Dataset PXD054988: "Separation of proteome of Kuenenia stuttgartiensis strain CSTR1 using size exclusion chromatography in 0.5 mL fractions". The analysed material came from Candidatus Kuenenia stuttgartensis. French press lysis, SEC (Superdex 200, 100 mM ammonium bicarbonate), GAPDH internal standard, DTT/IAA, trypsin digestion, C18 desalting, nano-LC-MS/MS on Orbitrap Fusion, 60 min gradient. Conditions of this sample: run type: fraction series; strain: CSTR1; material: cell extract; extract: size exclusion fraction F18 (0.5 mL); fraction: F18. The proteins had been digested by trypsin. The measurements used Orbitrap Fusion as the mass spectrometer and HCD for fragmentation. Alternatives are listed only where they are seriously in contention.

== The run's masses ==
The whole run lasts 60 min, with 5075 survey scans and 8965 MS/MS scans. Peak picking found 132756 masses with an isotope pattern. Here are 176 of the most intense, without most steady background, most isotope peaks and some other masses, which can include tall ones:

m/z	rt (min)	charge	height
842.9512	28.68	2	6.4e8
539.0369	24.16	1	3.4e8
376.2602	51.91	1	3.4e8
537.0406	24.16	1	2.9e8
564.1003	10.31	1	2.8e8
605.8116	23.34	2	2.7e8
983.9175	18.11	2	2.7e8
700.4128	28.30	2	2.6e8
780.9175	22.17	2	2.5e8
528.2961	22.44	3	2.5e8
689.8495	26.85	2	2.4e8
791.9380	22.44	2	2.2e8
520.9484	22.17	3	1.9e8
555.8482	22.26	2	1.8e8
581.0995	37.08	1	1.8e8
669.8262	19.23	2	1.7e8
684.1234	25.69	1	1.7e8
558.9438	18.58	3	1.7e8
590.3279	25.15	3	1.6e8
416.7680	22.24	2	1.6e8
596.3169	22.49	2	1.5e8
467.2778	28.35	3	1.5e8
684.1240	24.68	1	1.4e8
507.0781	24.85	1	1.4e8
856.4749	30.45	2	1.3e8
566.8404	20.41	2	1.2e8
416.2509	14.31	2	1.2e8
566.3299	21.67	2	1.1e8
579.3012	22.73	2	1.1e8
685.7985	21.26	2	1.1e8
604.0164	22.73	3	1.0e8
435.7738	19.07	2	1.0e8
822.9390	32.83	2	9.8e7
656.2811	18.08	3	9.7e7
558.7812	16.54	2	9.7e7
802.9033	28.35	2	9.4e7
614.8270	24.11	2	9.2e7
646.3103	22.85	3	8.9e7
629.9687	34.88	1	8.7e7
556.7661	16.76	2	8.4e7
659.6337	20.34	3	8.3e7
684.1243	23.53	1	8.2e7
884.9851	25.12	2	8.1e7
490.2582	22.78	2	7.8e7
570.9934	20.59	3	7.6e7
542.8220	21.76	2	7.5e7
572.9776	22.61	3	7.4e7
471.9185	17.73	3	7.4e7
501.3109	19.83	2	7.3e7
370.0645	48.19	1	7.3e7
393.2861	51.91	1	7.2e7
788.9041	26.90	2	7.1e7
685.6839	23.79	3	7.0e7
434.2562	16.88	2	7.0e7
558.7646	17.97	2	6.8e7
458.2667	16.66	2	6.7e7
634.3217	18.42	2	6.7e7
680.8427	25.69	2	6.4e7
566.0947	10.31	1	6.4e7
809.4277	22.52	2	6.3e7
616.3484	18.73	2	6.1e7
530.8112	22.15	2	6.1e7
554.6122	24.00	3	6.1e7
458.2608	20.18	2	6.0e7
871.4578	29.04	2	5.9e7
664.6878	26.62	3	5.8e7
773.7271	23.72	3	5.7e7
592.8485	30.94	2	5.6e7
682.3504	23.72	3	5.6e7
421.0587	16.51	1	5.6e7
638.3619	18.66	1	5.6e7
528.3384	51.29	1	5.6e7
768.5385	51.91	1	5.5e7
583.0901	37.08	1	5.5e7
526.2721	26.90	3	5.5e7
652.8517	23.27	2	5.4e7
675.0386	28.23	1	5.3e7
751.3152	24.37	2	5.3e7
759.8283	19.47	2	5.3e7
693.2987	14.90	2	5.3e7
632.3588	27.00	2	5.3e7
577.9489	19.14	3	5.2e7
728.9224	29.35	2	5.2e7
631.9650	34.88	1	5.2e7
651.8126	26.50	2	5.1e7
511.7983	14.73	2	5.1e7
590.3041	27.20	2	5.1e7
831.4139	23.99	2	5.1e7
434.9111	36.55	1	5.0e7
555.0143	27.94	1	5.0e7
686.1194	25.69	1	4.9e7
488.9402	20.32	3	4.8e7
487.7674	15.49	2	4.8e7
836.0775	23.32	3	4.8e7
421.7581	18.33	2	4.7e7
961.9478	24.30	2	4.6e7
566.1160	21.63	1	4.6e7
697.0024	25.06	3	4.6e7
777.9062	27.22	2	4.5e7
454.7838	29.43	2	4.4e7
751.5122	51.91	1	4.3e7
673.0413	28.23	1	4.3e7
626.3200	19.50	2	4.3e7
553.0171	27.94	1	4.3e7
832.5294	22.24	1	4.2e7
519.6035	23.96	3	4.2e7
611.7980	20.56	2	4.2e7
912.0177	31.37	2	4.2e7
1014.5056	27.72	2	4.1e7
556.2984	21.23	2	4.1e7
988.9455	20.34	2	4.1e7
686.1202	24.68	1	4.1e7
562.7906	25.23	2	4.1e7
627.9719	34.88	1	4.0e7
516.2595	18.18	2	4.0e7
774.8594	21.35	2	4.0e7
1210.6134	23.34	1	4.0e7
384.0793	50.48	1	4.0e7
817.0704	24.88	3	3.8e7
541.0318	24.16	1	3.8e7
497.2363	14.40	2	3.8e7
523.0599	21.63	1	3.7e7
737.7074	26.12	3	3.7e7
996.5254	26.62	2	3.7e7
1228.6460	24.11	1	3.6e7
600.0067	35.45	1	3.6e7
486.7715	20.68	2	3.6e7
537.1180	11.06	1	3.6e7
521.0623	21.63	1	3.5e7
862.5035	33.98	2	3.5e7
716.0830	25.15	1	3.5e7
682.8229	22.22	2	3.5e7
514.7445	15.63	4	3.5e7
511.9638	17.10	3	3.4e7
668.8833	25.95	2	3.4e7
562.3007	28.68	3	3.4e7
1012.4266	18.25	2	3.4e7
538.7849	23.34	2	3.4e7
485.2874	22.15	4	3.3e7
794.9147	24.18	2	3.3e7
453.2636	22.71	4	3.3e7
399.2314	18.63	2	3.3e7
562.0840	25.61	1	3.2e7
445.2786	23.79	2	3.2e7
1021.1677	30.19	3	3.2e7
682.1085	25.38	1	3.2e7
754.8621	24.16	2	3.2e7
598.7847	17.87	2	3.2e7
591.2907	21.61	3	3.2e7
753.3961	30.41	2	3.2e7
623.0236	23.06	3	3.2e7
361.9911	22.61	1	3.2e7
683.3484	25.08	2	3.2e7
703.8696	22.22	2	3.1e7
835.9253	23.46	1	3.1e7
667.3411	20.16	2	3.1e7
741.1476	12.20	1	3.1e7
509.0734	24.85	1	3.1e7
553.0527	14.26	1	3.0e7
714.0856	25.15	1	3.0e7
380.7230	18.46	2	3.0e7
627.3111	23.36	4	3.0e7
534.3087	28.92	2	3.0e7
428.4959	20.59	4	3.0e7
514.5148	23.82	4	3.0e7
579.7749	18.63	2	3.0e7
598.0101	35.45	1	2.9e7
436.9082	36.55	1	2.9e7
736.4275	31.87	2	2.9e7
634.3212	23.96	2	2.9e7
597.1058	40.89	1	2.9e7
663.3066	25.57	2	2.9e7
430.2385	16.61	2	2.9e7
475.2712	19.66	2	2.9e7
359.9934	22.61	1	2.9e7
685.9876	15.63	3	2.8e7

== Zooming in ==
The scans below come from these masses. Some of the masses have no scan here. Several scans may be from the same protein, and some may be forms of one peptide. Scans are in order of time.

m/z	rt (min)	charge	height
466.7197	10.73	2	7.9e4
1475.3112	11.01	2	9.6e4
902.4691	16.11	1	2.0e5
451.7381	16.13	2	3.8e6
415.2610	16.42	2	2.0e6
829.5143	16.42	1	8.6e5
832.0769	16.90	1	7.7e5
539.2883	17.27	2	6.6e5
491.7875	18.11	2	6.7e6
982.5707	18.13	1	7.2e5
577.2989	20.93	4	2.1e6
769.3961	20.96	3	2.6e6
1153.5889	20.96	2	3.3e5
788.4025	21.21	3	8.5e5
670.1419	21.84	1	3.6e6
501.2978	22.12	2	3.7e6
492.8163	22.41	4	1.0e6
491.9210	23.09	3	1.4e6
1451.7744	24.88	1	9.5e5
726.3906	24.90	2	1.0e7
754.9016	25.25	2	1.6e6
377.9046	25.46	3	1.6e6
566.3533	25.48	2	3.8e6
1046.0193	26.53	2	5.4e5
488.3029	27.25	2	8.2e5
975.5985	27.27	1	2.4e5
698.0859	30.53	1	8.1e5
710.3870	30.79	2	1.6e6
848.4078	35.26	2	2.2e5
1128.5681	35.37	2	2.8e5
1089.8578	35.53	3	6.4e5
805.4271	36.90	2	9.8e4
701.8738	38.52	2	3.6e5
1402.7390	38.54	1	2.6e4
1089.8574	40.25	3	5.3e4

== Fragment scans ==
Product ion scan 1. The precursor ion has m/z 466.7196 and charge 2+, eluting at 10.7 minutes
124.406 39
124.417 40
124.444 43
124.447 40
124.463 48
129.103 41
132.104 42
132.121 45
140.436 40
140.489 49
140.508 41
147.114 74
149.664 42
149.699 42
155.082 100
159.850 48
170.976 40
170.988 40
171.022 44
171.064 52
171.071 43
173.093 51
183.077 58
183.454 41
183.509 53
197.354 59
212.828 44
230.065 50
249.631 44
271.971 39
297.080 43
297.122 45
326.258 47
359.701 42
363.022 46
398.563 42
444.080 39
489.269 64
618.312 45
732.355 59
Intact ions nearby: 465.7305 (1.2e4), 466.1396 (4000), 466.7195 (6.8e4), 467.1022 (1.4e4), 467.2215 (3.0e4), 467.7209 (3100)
Peak labels:
y1-H2O: 129.103
y1: 147.114
a2: 173.093
b2-H2O: 183.077
b3-H2O: 297.122
y4: 489.269
y5: 618.312
y6: 732.355
Shortlist: {"EANEDNIK": "98%"}

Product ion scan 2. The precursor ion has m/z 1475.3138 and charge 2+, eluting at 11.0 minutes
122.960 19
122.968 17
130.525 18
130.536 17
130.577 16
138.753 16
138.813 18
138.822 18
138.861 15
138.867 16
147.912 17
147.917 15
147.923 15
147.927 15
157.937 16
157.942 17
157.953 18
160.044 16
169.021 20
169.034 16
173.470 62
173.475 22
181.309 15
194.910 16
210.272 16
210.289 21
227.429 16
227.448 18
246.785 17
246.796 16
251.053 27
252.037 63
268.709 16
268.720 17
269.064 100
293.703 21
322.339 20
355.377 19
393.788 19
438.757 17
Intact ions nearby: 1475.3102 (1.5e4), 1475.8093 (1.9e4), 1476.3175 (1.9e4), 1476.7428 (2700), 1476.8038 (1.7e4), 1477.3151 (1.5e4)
Peak labels: nothing assigned
Shortlist: none found

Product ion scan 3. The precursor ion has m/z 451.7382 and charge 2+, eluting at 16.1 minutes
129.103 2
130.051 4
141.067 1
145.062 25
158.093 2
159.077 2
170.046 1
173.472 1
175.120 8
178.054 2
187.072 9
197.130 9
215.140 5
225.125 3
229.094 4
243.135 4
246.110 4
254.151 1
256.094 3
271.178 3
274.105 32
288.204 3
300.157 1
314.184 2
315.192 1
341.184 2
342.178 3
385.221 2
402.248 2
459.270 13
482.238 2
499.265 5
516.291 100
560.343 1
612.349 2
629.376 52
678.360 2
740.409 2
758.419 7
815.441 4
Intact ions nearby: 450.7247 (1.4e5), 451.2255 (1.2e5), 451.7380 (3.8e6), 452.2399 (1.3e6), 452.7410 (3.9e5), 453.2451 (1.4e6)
Peak labels:
b2: 145.062
y1-NH3: 158.093
int. GE-CO: 159.077
y1: 175.120
int. GE: 187.072
int. EL-CO: 215.140
int. EL-H2O: 225.125
int. GGN: 229.094
int. EL: 243.135
a3: 246.110
b3-H2O: 256.094
y2-NH3: 271.178
b3: 274.105
y2: 288.204
int. GEL: 300.157
y6^2: 315.192
int. LGGN: 342.178
y3-NH3: 385.221
y3: 402.248
y4: 459.270
y5-NH3: 499.265
y5: 516.291
y6-NH3: 612.349
y6: 629.376
y7-H2O: 740.409
y7: 758.419
y8: 815.441
Shortlist: {"SGELGGNLR": "99%"}

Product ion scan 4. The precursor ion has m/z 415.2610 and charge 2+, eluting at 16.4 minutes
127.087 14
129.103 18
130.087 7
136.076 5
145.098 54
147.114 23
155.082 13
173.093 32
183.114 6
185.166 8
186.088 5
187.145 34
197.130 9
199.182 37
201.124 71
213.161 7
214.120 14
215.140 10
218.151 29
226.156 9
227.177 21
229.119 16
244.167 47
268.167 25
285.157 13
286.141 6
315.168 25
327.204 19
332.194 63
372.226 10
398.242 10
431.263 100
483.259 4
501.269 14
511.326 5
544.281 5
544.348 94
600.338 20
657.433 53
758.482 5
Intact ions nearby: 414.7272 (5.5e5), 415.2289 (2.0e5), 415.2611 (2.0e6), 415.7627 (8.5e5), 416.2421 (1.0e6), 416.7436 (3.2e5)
Peak labels:
y1-H2O: 129.103
y1-NH3: 130.087
a2: 145.098
y1: 147.114
b2-H2O: 155.082
b2: 173.093
int. IV-CO: 185.166
int. NA: 186.088
int. TL-CO: 187.145
int. TL-H2O: 197.130
int. LI-CO: 199.182
y2-NH3: 201.124
int. IV: 213.161
int. VN: 214.120
int. TL: 215.140
y2: 218.151
int. LI: 227.177
b3-H2O: 268.167
int. VNA: 285.157
y3-NH3: 315.168
int. IVN: 327.204
y3: 332.194
int. IVNA: 398.242
y4: 431.263
y5: 544.348
y6: 657.433
y7: 758.482
Shortlist: {"ATLIVNAK": "99%"}

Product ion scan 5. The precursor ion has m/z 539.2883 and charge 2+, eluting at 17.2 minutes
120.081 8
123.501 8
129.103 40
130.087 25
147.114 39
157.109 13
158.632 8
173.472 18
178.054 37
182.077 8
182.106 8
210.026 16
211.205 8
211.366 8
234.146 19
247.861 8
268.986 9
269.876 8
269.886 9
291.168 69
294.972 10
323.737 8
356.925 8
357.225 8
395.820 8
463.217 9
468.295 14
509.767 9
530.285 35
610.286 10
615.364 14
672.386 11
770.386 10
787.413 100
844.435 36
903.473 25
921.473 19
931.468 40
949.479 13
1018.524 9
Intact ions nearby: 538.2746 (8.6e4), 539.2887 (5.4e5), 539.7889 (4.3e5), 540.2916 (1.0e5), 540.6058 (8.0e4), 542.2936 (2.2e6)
Peak labels:
immonium F: 120.081
y1-H2O: 129.103
y1-NH3: 130.087
y1: 147.114
y2: 234.146
y3: 291.168
y5: 463.217
b4: 468.295
precursor-H2O^2: 530.285
y6: 610.286
b5: 615.364
b6: 672.386
b7-NH3: 770.386
b7: 787.413
b8: 844.435
a9: 903.473
y9: 921.473
b9: 931.468
Shortlist: {"RPTIFGDGSK": "99%"}

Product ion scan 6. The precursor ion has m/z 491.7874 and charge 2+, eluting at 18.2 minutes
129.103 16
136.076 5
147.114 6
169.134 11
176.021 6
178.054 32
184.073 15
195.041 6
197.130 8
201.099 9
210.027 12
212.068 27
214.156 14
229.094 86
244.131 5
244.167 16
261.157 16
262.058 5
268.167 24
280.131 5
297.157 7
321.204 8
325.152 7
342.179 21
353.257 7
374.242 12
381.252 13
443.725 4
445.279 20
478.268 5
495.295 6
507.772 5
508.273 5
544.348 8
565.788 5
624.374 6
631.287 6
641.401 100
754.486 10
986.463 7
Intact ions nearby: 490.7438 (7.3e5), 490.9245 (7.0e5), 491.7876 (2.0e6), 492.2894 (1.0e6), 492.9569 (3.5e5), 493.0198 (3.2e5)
Peak labels:
y1-H2O: 129.103
y1: 147.114
int. PV-CO: 169.134
int. PV: 197.130
a2: 201.099
b2-NH3: 212.068
b2: 229.094
y2-NH3: 244.131
y2: 261.157
int. PVA: 268.167
y6^2: 321.204
b3-NH3: 325.152
b3: 342.179
y3: 374.242
int. IPVA: 381.252
y4: 445.279
int. PVALN: 495.295
y5: 544.348
y6-NH3: 624.374
y6: 641.401
y7: 754.486
Shortlist: {"NNIPVALNK": "99%"}

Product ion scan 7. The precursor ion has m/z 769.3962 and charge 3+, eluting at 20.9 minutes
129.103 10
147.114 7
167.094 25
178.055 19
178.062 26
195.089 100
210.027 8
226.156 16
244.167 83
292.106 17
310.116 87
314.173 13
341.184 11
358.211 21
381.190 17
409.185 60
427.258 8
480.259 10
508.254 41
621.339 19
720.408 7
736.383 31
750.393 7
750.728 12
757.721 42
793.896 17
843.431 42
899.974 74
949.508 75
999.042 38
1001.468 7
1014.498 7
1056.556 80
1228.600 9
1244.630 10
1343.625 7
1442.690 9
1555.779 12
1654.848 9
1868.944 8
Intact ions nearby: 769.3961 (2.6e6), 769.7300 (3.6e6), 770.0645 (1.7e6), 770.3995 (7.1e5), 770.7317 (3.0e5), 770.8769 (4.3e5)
Peak labels:
y1-H2O: 129.103
y1: 147.114
a2: 167.094
b2: 195.089
y2-H2O: 226.156
y2: 244.167
b3-H2O: 292.106
b3: 310.116
int. DVV: 314.173
y3-NH3: 341.184
y3: 358.211
a4: 381.190
b4: 409.185
int. DVVI: 427.258
a5: 480.259
b5: 508.254
b6: 621.339
b7: 720.408
y13^2: 736.383
y20^3: 750.393
y20^3+i: 750.728
y14^2: 793.896
y7: 843.431
y16^2: 899.974
y17^2: 949.508
y18^2: 999.042
y9: 1056.556
y11: 1244.630
Shortlist: {"GHDVVIVDNLSTGREENINPK": "99%"}

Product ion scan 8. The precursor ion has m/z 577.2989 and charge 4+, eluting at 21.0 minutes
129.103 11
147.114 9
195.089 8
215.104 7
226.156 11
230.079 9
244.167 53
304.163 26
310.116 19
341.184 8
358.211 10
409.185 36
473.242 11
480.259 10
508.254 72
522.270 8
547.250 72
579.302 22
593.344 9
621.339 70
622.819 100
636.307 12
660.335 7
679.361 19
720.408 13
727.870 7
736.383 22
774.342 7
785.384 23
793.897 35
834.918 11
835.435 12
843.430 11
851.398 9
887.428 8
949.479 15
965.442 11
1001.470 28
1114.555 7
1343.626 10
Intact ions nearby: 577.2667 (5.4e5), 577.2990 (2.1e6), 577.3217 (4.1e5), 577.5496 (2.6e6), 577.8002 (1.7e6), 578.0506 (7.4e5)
Same neutral mass as scan 7, at another charge and at about the same time. Shared peaks include that scan's b6, b7, y1, y2, y3, y7, y13^2 and y14^2.
Peak labels:
y1-H2O: 129.103
y1: 147.114
b2: 195.089
int. DV: 215.104
y2-H2O: 226.156
int. DN: 230.079
y2: 244.167
b3: 310.116
y3-NH3: 341.184
y3: 358.211
b4: 409.185
a5: 480.259
b5: 508.254
y10^2: 579.302
a6: 593.344
b6: 621.339
y11^2: 622.819
y12^2: 679.361
b7: 720.408
y13-NH3^2: 727.870
y13^2: 736.383
y14-NH3^2: 785.384
y14^2: 793.897
y15-NH3^2: 834.918
b8: 835.435
y7: 843.430
b9: 949.479
Shortlist: {"GHDVVIVDNLSTGREENINPK": "99%"}

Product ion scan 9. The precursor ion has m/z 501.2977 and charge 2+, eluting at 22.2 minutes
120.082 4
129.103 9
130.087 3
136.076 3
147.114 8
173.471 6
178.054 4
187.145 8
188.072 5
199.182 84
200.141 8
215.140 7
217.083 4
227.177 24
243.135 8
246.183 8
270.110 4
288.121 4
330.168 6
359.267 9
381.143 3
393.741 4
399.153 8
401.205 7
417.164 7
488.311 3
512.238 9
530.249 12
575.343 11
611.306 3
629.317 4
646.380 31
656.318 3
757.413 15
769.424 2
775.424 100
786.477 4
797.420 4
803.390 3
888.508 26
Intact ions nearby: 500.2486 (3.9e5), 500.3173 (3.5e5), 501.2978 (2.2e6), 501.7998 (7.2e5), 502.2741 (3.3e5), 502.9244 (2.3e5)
Peak labels: nothing assigned
Shortlist: unidentified

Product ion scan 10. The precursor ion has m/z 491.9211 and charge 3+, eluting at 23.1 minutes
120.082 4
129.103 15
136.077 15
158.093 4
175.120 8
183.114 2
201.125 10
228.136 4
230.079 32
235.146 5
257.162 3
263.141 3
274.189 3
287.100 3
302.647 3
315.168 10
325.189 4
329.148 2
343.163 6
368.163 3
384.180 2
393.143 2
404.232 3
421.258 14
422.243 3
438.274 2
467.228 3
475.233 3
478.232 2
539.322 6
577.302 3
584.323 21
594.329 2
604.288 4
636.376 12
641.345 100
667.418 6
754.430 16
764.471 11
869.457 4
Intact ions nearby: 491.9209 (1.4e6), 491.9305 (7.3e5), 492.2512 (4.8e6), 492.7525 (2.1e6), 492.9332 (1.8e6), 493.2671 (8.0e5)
Peak labels:
immonium F: 120.082
y1-H2O: 129.103
immonium Y: 136.077
b5^2: 302.647
b6^2: 384.180
b4: 467.228
b8-H2O^2: 475.233
y5-NH3: 577.302
y5: 594.329
b5: 604.288
Shortlist: {"HTVEHYLSVFNK": "90%"}
Likely also present: GGDLGYFVR/2 at m/z 492.25, with y1 175.120, b3 230.079, y2 274.189, b4 343.163, y3 421.258, y4 584.323, y5 641.345, y6 754.430, y7 869.457

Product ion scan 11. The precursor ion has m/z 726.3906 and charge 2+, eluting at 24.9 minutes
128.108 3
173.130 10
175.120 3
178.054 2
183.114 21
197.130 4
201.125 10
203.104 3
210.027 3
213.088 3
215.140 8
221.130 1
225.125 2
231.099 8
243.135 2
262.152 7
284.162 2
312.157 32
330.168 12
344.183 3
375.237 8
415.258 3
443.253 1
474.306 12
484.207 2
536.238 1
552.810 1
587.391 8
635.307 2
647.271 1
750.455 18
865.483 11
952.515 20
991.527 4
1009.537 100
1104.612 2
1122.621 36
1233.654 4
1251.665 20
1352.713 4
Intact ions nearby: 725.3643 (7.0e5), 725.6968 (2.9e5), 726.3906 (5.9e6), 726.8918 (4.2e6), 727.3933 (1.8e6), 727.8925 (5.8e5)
Peak labels:
a2: 173.130
y1: 175.120
b2-H2O: 183.114
b2: 201.125
int. TE-CO: 203.104
int. TE-H2O: 213.088
int. EI-CO: 215.140
int. EI-H2O: 225.125
int. TE: 231.099
int. EI: 243.135
y2: 262.152
b3-H2O: 312.157
b3: 330.168
int. TEI: 344.183
y3: 375.237
a4: 415.258
b4: 443.253
y4: 474.306
y10-H2O^2: 552.810
y5: 587.391
y6: 750.455
y7: 865.483
y8: 952.515
y9-H2O: 991.527
y9: 1009.537
y10-H2O: 1104.612
y10: 1122.621
y11-H2O: 1233.654
y11: 1251.665
y12: 1352.713
Shortlist: {"VTEIGSDYIVISR": "99%"}

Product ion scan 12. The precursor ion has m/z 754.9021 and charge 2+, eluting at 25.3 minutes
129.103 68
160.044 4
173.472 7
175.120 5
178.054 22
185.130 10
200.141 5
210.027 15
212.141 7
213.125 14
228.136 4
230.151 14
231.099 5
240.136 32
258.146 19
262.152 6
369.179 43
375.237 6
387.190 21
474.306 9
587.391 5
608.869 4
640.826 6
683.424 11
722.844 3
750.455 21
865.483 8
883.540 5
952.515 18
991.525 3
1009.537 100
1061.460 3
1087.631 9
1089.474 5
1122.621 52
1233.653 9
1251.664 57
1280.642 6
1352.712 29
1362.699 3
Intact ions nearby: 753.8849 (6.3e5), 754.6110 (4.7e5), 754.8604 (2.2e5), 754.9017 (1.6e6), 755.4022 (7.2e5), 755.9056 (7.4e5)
Compared with scan 11, this peptide measures about 57.02 Da heavier. Recurring here: scan 11's y5, y6, y7, y8, y9, y10, y11 and y12. Moved by the same mass: that scan's b2 to 258.146, b3 to 387.190.
Peak labels:
a1: 129.103
y1: 175.120
a2: 230.151
int. TE: 231.099
b2-H2O: 240.136
b2: 258.146
y2: 262.152
b3-H2O: 369.179
y3: 375.237
b3: 387.190
y4: 474.306
y5: 587.391
y6: 750.455
y7: 865.483
y8: 952.515
y9-H2O: 991.525
y9: 1009.537
y10: 1122.621
y11-H2O: 1233.653
y11: 1251.664
y12: 1352.712
Shortlist: {"(+57.02)-VTEIGSDYIVISR": "75%"}

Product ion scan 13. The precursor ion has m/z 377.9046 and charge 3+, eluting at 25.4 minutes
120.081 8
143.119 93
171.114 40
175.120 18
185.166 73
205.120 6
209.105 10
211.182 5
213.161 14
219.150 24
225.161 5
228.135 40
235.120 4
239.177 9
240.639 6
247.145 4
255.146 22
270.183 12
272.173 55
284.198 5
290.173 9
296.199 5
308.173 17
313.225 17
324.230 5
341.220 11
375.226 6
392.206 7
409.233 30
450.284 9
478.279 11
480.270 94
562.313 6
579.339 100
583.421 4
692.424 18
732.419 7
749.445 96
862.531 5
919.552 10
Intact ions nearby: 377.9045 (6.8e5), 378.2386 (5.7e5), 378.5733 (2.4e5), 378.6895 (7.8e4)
Peak labels:
int. LG-CO: 143.119
int. LG: 171.114
y1: 175.120
a2: 185.166
y3^2: 205.120
int. AH: 209.105
b2: 213.161
int. GLG: 228.135
int. HP: 235.120
y4^2: 240.639
y2-NH3: 255.146
b3: 270.183
y2: 272.173
int. LGL: 284.198
y5^2: 290.173
int. VAH: 308.173
int. LGLG: 341.220
y7^2: 375.226
y3-NH3: 392.206
y3: 409.233
y4: 480.270
y5-NH3: 562.313
y5: 579.339
y6: 692.424
y7-NH3: 732.419
y7: 749.445
y8: 862.531
y9: 919.552
Shortlist: {"VLGLGLVAHPR": "99%"}

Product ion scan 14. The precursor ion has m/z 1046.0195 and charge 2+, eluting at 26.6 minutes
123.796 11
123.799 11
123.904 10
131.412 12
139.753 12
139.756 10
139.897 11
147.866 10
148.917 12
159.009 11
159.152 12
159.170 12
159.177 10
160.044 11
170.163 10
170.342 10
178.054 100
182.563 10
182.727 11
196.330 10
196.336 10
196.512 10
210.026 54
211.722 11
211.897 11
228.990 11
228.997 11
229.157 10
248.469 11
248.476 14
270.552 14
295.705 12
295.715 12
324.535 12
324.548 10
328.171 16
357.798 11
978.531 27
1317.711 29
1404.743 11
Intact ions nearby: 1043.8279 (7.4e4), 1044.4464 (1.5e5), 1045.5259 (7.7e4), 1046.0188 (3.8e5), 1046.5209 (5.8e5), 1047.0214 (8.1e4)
Peak labels:
b3: 328.171
y9: 978.531
y12: 1317.711
y13: 1404.743
Shortlist: {"MPVTEESPIEPLSQYGVSK": "60%"}

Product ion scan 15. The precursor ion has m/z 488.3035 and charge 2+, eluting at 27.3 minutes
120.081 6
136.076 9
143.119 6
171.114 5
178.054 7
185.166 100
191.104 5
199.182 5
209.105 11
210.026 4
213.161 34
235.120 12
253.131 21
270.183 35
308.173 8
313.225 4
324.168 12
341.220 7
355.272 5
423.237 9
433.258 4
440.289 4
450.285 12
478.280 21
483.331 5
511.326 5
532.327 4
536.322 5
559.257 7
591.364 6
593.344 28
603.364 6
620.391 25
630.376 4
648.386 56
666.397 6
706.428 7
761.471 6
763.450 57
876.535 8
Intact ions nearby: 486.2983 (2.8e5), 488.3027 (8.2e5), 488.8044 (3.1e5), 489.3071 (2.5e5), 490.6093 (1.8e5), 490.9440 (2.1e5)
Compared with scan 13, this peptide measures about 156.10 Da lighter. Recurring here: that scan's b2 and b3. Moved by the same mass: that scan's y3 to 253.131 (y2 here), y4 to 324.168 (y3 here), y5 to 423.237 (y4 here), y6 to 536.322 (y5 here), y7 to 593.344 (y6 here).
Peak labels:
int. LG-CO: 143.119
int. LG: 171.114
a2: 185.166
int. AH: 209.105
b2: 213.161
y2-H2O: 235.120
y2: 253.131
b3: 270.183
int. VAH: 308.173
y3: 324.168
int. LGLG: 341.220
y4: 423.237
b5: 440.289
y5: 536.322
y6: 593.344
y7: 706.428
y8: 763.450
y9: 876.535
Shortlist: {"VLGLGLVAHP": "99%"}

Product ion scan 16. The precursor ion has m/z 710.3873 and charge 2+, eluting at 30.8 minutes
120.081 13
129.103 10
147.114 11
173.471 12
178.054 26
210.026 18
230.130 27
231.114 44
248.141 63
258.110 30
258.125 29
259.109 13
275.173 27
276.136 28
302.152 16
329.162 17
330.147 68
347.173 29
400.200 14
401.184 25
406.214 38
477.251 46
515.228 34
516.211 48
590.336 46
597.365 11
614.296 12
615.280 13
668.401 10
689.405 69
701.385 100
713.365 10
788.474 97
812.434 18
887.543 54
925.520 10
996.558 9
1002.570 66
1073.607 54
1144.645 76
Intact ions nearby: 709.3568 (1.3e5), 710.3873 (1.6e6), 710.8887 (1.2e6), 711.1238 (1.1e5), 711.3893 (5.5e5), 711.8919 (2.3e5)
Peak labels:
immonium F: 120.081
y1-H2O: 129.103
y1: 147.114
a2: 248.141
int. AAD: 258.110
b2-H2O: 258.125
b2-NH3: 259.109
y3: 275.173
b2: 276.136
b3-H2O: 329.162
b3-NH3: 330.147
b3: 347.173
b4-H2O: 400.200
b4-NH3: 401.184
y4: 406.214
y5: 477.251
b5-H2O: 515.228
b5-NH3: 516.211
y6: 590.336
b6-H2O: 614.296
b6-NH3: 615.280
y7: 689.405
precursor-H2O^2: 701.385
b7-H2O: 713.365
y8: 788.474
b8-H2O: 812.434
y9: 887.543
b9-H2O: 925.520
b10-H2O: 996.558
y10: 1002.570
y11: 1073.607
y12: 1144.645
Shortlist: {"QFAADVVVLAMGAK": "99%"}

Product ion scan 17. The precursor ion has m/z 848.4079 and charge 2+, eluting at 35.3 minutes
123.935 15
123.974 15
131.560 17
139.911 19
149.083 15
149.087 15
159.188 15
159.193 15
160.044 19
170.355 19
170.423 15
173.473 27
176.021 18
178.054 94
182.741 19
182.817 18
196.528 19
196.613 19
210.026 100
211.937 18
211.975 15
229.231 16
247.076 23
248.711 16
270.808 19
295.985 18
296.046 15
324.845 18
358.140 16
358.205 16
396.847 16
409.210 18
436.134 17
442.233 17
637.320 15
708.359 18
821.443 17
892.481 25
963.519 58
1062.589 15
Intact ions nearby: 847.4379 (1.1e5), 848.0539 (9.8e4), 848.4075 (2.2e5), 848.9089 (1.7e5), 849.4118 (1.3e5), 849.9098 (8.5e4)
Peak labels:
b2: 247.076
y3: 409.210
y5: 637.320
y6: 708.359
y7: 821.443
y8: 892.481
y9: 963.519
y10: 1062.589
Shortlist: {"MDIC(+57.02)NVAALADIFDK": "99%"}

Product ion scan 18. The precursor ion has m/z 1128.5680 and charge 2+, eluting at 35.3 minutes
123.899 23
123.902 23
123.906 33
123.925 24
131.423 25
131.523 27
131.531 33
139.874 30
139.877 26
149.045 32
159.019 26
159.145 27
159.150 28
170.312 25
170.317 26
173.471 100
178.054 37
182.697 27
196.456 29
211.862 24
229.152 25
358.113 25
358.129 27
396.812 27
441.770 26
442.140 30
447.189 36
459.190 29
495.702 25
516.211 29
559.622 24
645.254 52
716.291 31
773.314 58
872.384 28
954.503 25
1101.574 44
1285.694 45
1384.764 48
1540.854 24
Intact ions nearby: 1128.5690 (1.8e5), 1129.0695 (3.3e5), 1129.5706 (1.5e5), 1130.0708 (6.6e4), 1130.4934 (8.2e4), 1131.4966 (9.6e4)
Peak labels:
int. PYGE: 447.189
b4: 459.190
b5: 516.211
b6: 645.254
b7: 716.291
b8: 773.314
b9: 872.384
y8: 954.503
y9: 1101.574
y11: 1285.694
y12: 1384.764
y14: 1540.854
Shortlist: {"(-17.03)-QSPYGEAGVVAIFSEHILNNK": "90%"}

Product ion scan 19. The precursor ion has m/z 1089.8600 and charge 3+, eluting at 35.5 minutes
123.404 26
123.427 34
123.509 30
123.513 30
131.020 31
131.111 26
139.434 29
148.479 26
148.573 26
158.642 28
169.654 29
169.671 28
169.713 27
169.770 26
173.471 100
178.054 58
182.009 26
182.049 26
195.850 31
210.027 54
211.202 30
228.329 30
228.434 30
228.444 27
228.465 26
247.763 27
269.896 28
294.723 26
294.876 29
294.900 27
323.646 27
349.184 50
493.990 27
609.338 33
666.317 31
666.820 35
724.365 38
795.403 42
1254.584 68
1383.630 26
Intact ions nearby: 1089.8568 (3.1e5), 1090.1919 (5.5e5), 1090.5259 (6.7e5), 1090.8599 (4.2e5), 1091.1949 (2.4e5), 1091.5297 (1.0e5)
Peak labels:
y3: 349.184
y5: 609.338
y6: 724.365
y7: 795.403
y11: 1254.584
y12: 1383.630
Shortlist: {"QAFSSPDTIGNNVAIIGGAAEGC(+57.02)ELADFLSSR": "60%"}

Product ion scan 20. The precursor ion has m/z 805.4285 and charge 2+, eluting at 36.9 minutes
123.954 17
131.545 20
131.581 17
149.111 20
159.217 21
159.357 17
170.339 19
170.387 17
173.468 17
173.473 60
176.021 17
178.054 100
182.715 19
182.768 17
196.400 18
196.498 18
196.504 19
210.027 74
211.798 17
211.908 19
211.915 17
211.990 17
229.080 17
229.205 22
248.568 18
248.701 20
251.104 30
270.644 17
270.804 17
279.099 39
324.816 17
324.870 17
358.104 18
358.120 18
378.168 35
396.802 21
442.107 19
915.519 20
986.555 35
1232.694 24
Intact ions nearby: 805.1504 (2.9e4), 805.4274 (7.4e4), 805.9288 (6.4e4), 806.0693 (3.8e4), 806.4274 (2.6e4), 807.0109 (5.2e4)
Peak labels:
a2: 251.104
b2: 279.099
b3: 378.168
y8: 915.519
y9: 986.555
y11: 1232.694
Shortlist: {"DYVFVADIIEANLK": "80%"}

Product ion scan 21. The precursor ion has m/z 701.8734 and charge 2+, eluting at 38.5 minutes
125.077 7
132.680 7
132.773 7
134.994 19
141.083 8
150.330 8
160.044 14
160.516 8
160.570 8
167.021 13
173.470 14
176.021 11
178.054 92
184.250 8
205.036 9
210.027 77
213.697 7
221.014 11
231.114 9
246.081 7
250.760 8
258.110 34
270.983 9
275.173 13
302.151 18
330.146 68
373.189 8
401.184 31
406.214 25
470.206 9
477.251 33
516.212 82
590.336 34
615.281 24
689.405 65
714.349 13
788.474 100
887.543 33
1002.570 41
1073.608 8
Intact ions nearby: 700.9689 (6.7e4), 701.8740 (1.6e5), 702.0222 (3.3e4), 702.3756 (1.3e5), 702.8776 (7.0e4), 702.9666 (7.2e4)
Against scan 16, the neutral mass is about 17.03 Da lighter. Shared peaks include scan 16's y4, y5, y6, y7, y8, y9, y10 and y11. Moved by the same mass: that scan's b3 to 330.146.
Peak labels:
a2: 231.114
int. AAD: 258.110
y3: 275.173
a3: 302.151
b3: 330.146
a4: 373.189
b4: 401.184
y4: 406.214
y5: 477.251
b5: 516.212
y6: 590.336
b6: 615.281
y7: 689.405
b7: 714.349
y8: 788.474
y9: 887.543
y10: 1002.570
y11: 1073.608
Shortlist: {"(-17.03)-QFAADVVVLAMGAK": "99%"}

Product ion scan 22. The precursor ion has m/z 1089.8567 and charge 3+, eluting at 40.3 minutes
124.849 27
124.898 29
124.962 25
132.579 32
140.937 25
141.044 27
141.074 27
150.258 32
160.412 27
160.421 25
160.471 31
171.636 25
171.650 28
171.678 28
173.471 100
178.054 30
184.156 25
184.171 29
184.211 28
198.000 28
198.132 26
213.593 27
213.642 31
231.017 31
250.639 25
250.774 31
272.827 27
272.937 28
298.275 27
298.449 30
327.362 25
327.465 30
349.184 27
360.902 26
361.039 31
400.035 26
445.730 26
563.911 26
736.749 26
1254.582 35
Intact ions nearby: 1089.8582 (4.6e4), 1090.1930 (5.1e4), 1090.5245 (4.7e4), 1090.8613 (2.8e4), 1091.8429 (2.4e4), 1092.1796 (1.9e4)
Peak labels:
y3: 349.184
y11: 1254.582
Shortlist: {"QAFSSPDTIGNNVAIIGGAAEGC(+57.02)ELADFLSSR": "60%"}

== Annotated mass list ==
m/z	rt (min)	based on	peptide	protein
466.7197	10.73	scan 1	EANEDNIK	Similar to NADH oxidase (Q1PZY3)
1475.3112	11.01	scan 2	unassigned	-
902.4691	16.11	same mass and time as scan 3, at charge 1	SGELGGNLR	Similar to NADH oxidase (Q1PZY3)
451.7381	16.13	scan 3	SGELGGNLR	Similar to NADH oxidase (Q1PZY3)
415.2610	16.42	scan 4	ATLIVNAK	Similar to NADH oxidase (Q1PZY3)
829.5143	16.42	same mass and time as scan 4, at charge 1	ATLIVNAK	Similar to NADH oxidase (Q1PZY3)
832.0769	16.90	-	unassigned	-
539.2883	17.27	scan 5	RPTIFGDGSK	galE
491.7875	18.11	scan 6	NNIPVALNK	Similar to NADH oxidase (Q1PZY3)
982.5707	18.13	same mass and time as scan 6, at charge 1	NNIPVALNK	Similar to NADH oxidase (Q1PZY3)
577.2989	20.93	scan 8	GHDVVIVDNLSTGREENINPK	galE
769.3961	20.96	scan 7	GHDVVIVDNLSTGREENINPK	galE
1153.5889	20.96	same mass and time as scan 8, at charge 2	GHDVVIVDNLSTGREENINPK	galE
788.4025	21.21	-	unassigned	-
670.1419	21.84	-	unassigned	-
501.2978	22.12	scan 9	unassigned	-
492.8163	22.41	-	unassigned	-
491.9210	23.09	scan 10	HTVEHYLSVFNK	galE
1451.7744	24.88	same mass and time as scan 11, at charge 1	VTEIGSDYIVISR	Similar to NADH oxidase (Q1PZY3)
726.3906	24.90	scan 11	VTEIGSDYIVISR	Similar to NADH oxidase (Q1PZY3)
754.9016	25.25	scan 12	(+57.02)-VTEIGSDYIVISR (uncertain)	Similar to NADH oxidase (Q1PZY3), if the peptide is right
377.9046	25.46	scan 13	VLGLGLVAHPR	Similar to NADH oxidase (Q1PZY3)
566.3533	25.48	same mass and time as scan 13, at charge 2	VLGLGLVAHPR	Similar to NADH oxidase (Q1PZY3)
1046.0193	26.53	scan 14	MPVTEESPIEPLSQYGVSK (uncertain)	galE, if the peptide is right
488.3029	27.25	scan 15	VLGLGLVAHP	Similar to NADH oxidase (Q1PZY3)
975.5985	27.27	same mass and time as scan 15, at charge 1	VLGLGLVAHP	Similar to NADH oxidase (Q1PZY3)
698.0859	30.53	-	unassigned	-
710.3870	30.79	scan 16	QFAADVVVLAMGAK	Similar to NADH oxidase (Q1PZY3)
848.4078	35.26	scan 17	MDIC(+57.02)NVAALADIFDK	galE
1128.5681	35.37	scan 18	(-17.03)-QSPYGEAGVVAIFSEHILNNK	galE
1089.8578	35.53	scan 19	QAFSSPDTIGNNVAIIGGAAEGC(+57.02)ELADFLSSR (uncertain)	Similar to NADH oxidase (Q1PZY3), if the peptide is right
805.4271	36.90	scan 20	DYVFVADIIEANLK (uncertain)	galE, if the peptide is right
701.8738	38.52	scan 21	(-17.03)-QFAADVVVLAMGAK	Similar to NADH oxidase (Q1PZY3)
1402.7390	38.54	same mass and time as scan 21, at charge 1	(-17.03)-QFAADVVVLAMGAK	Similar to NADH oxidase (Q1PZY3)
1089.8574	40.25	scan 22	QAFSSPDTIGNNVAIIGGAAEGC(+57.02)ELADFLSSR (uncertain)	Similar to NADH oxidase (Q1PZY3), if the peptide is right

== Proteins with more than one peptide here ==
- Scans 1, 3, 4, 6, 11, 13, 15, 16 and 21: 8 peptides of Similar to NADH oxidase (kustd1906, Q1PZY3, Kuenenia stuttgartiensis). These scans cover residues 429-437, 462-492, 554-564 and 576-596 of its 659 residues. Scans 12, 19 and 22 may belong here too.
- Scans 5, 7, 8, 10, 17 and 18: 5 peptides of Putative UDP-glucose 4-epimerase (galE, Q1Q7L8, Kuenenia stuttgartiensis). These scans cover residues 24-44, 50-64, 147-158 and 177-207 of its 310 residues. Scans 14 and 20 may belong here too.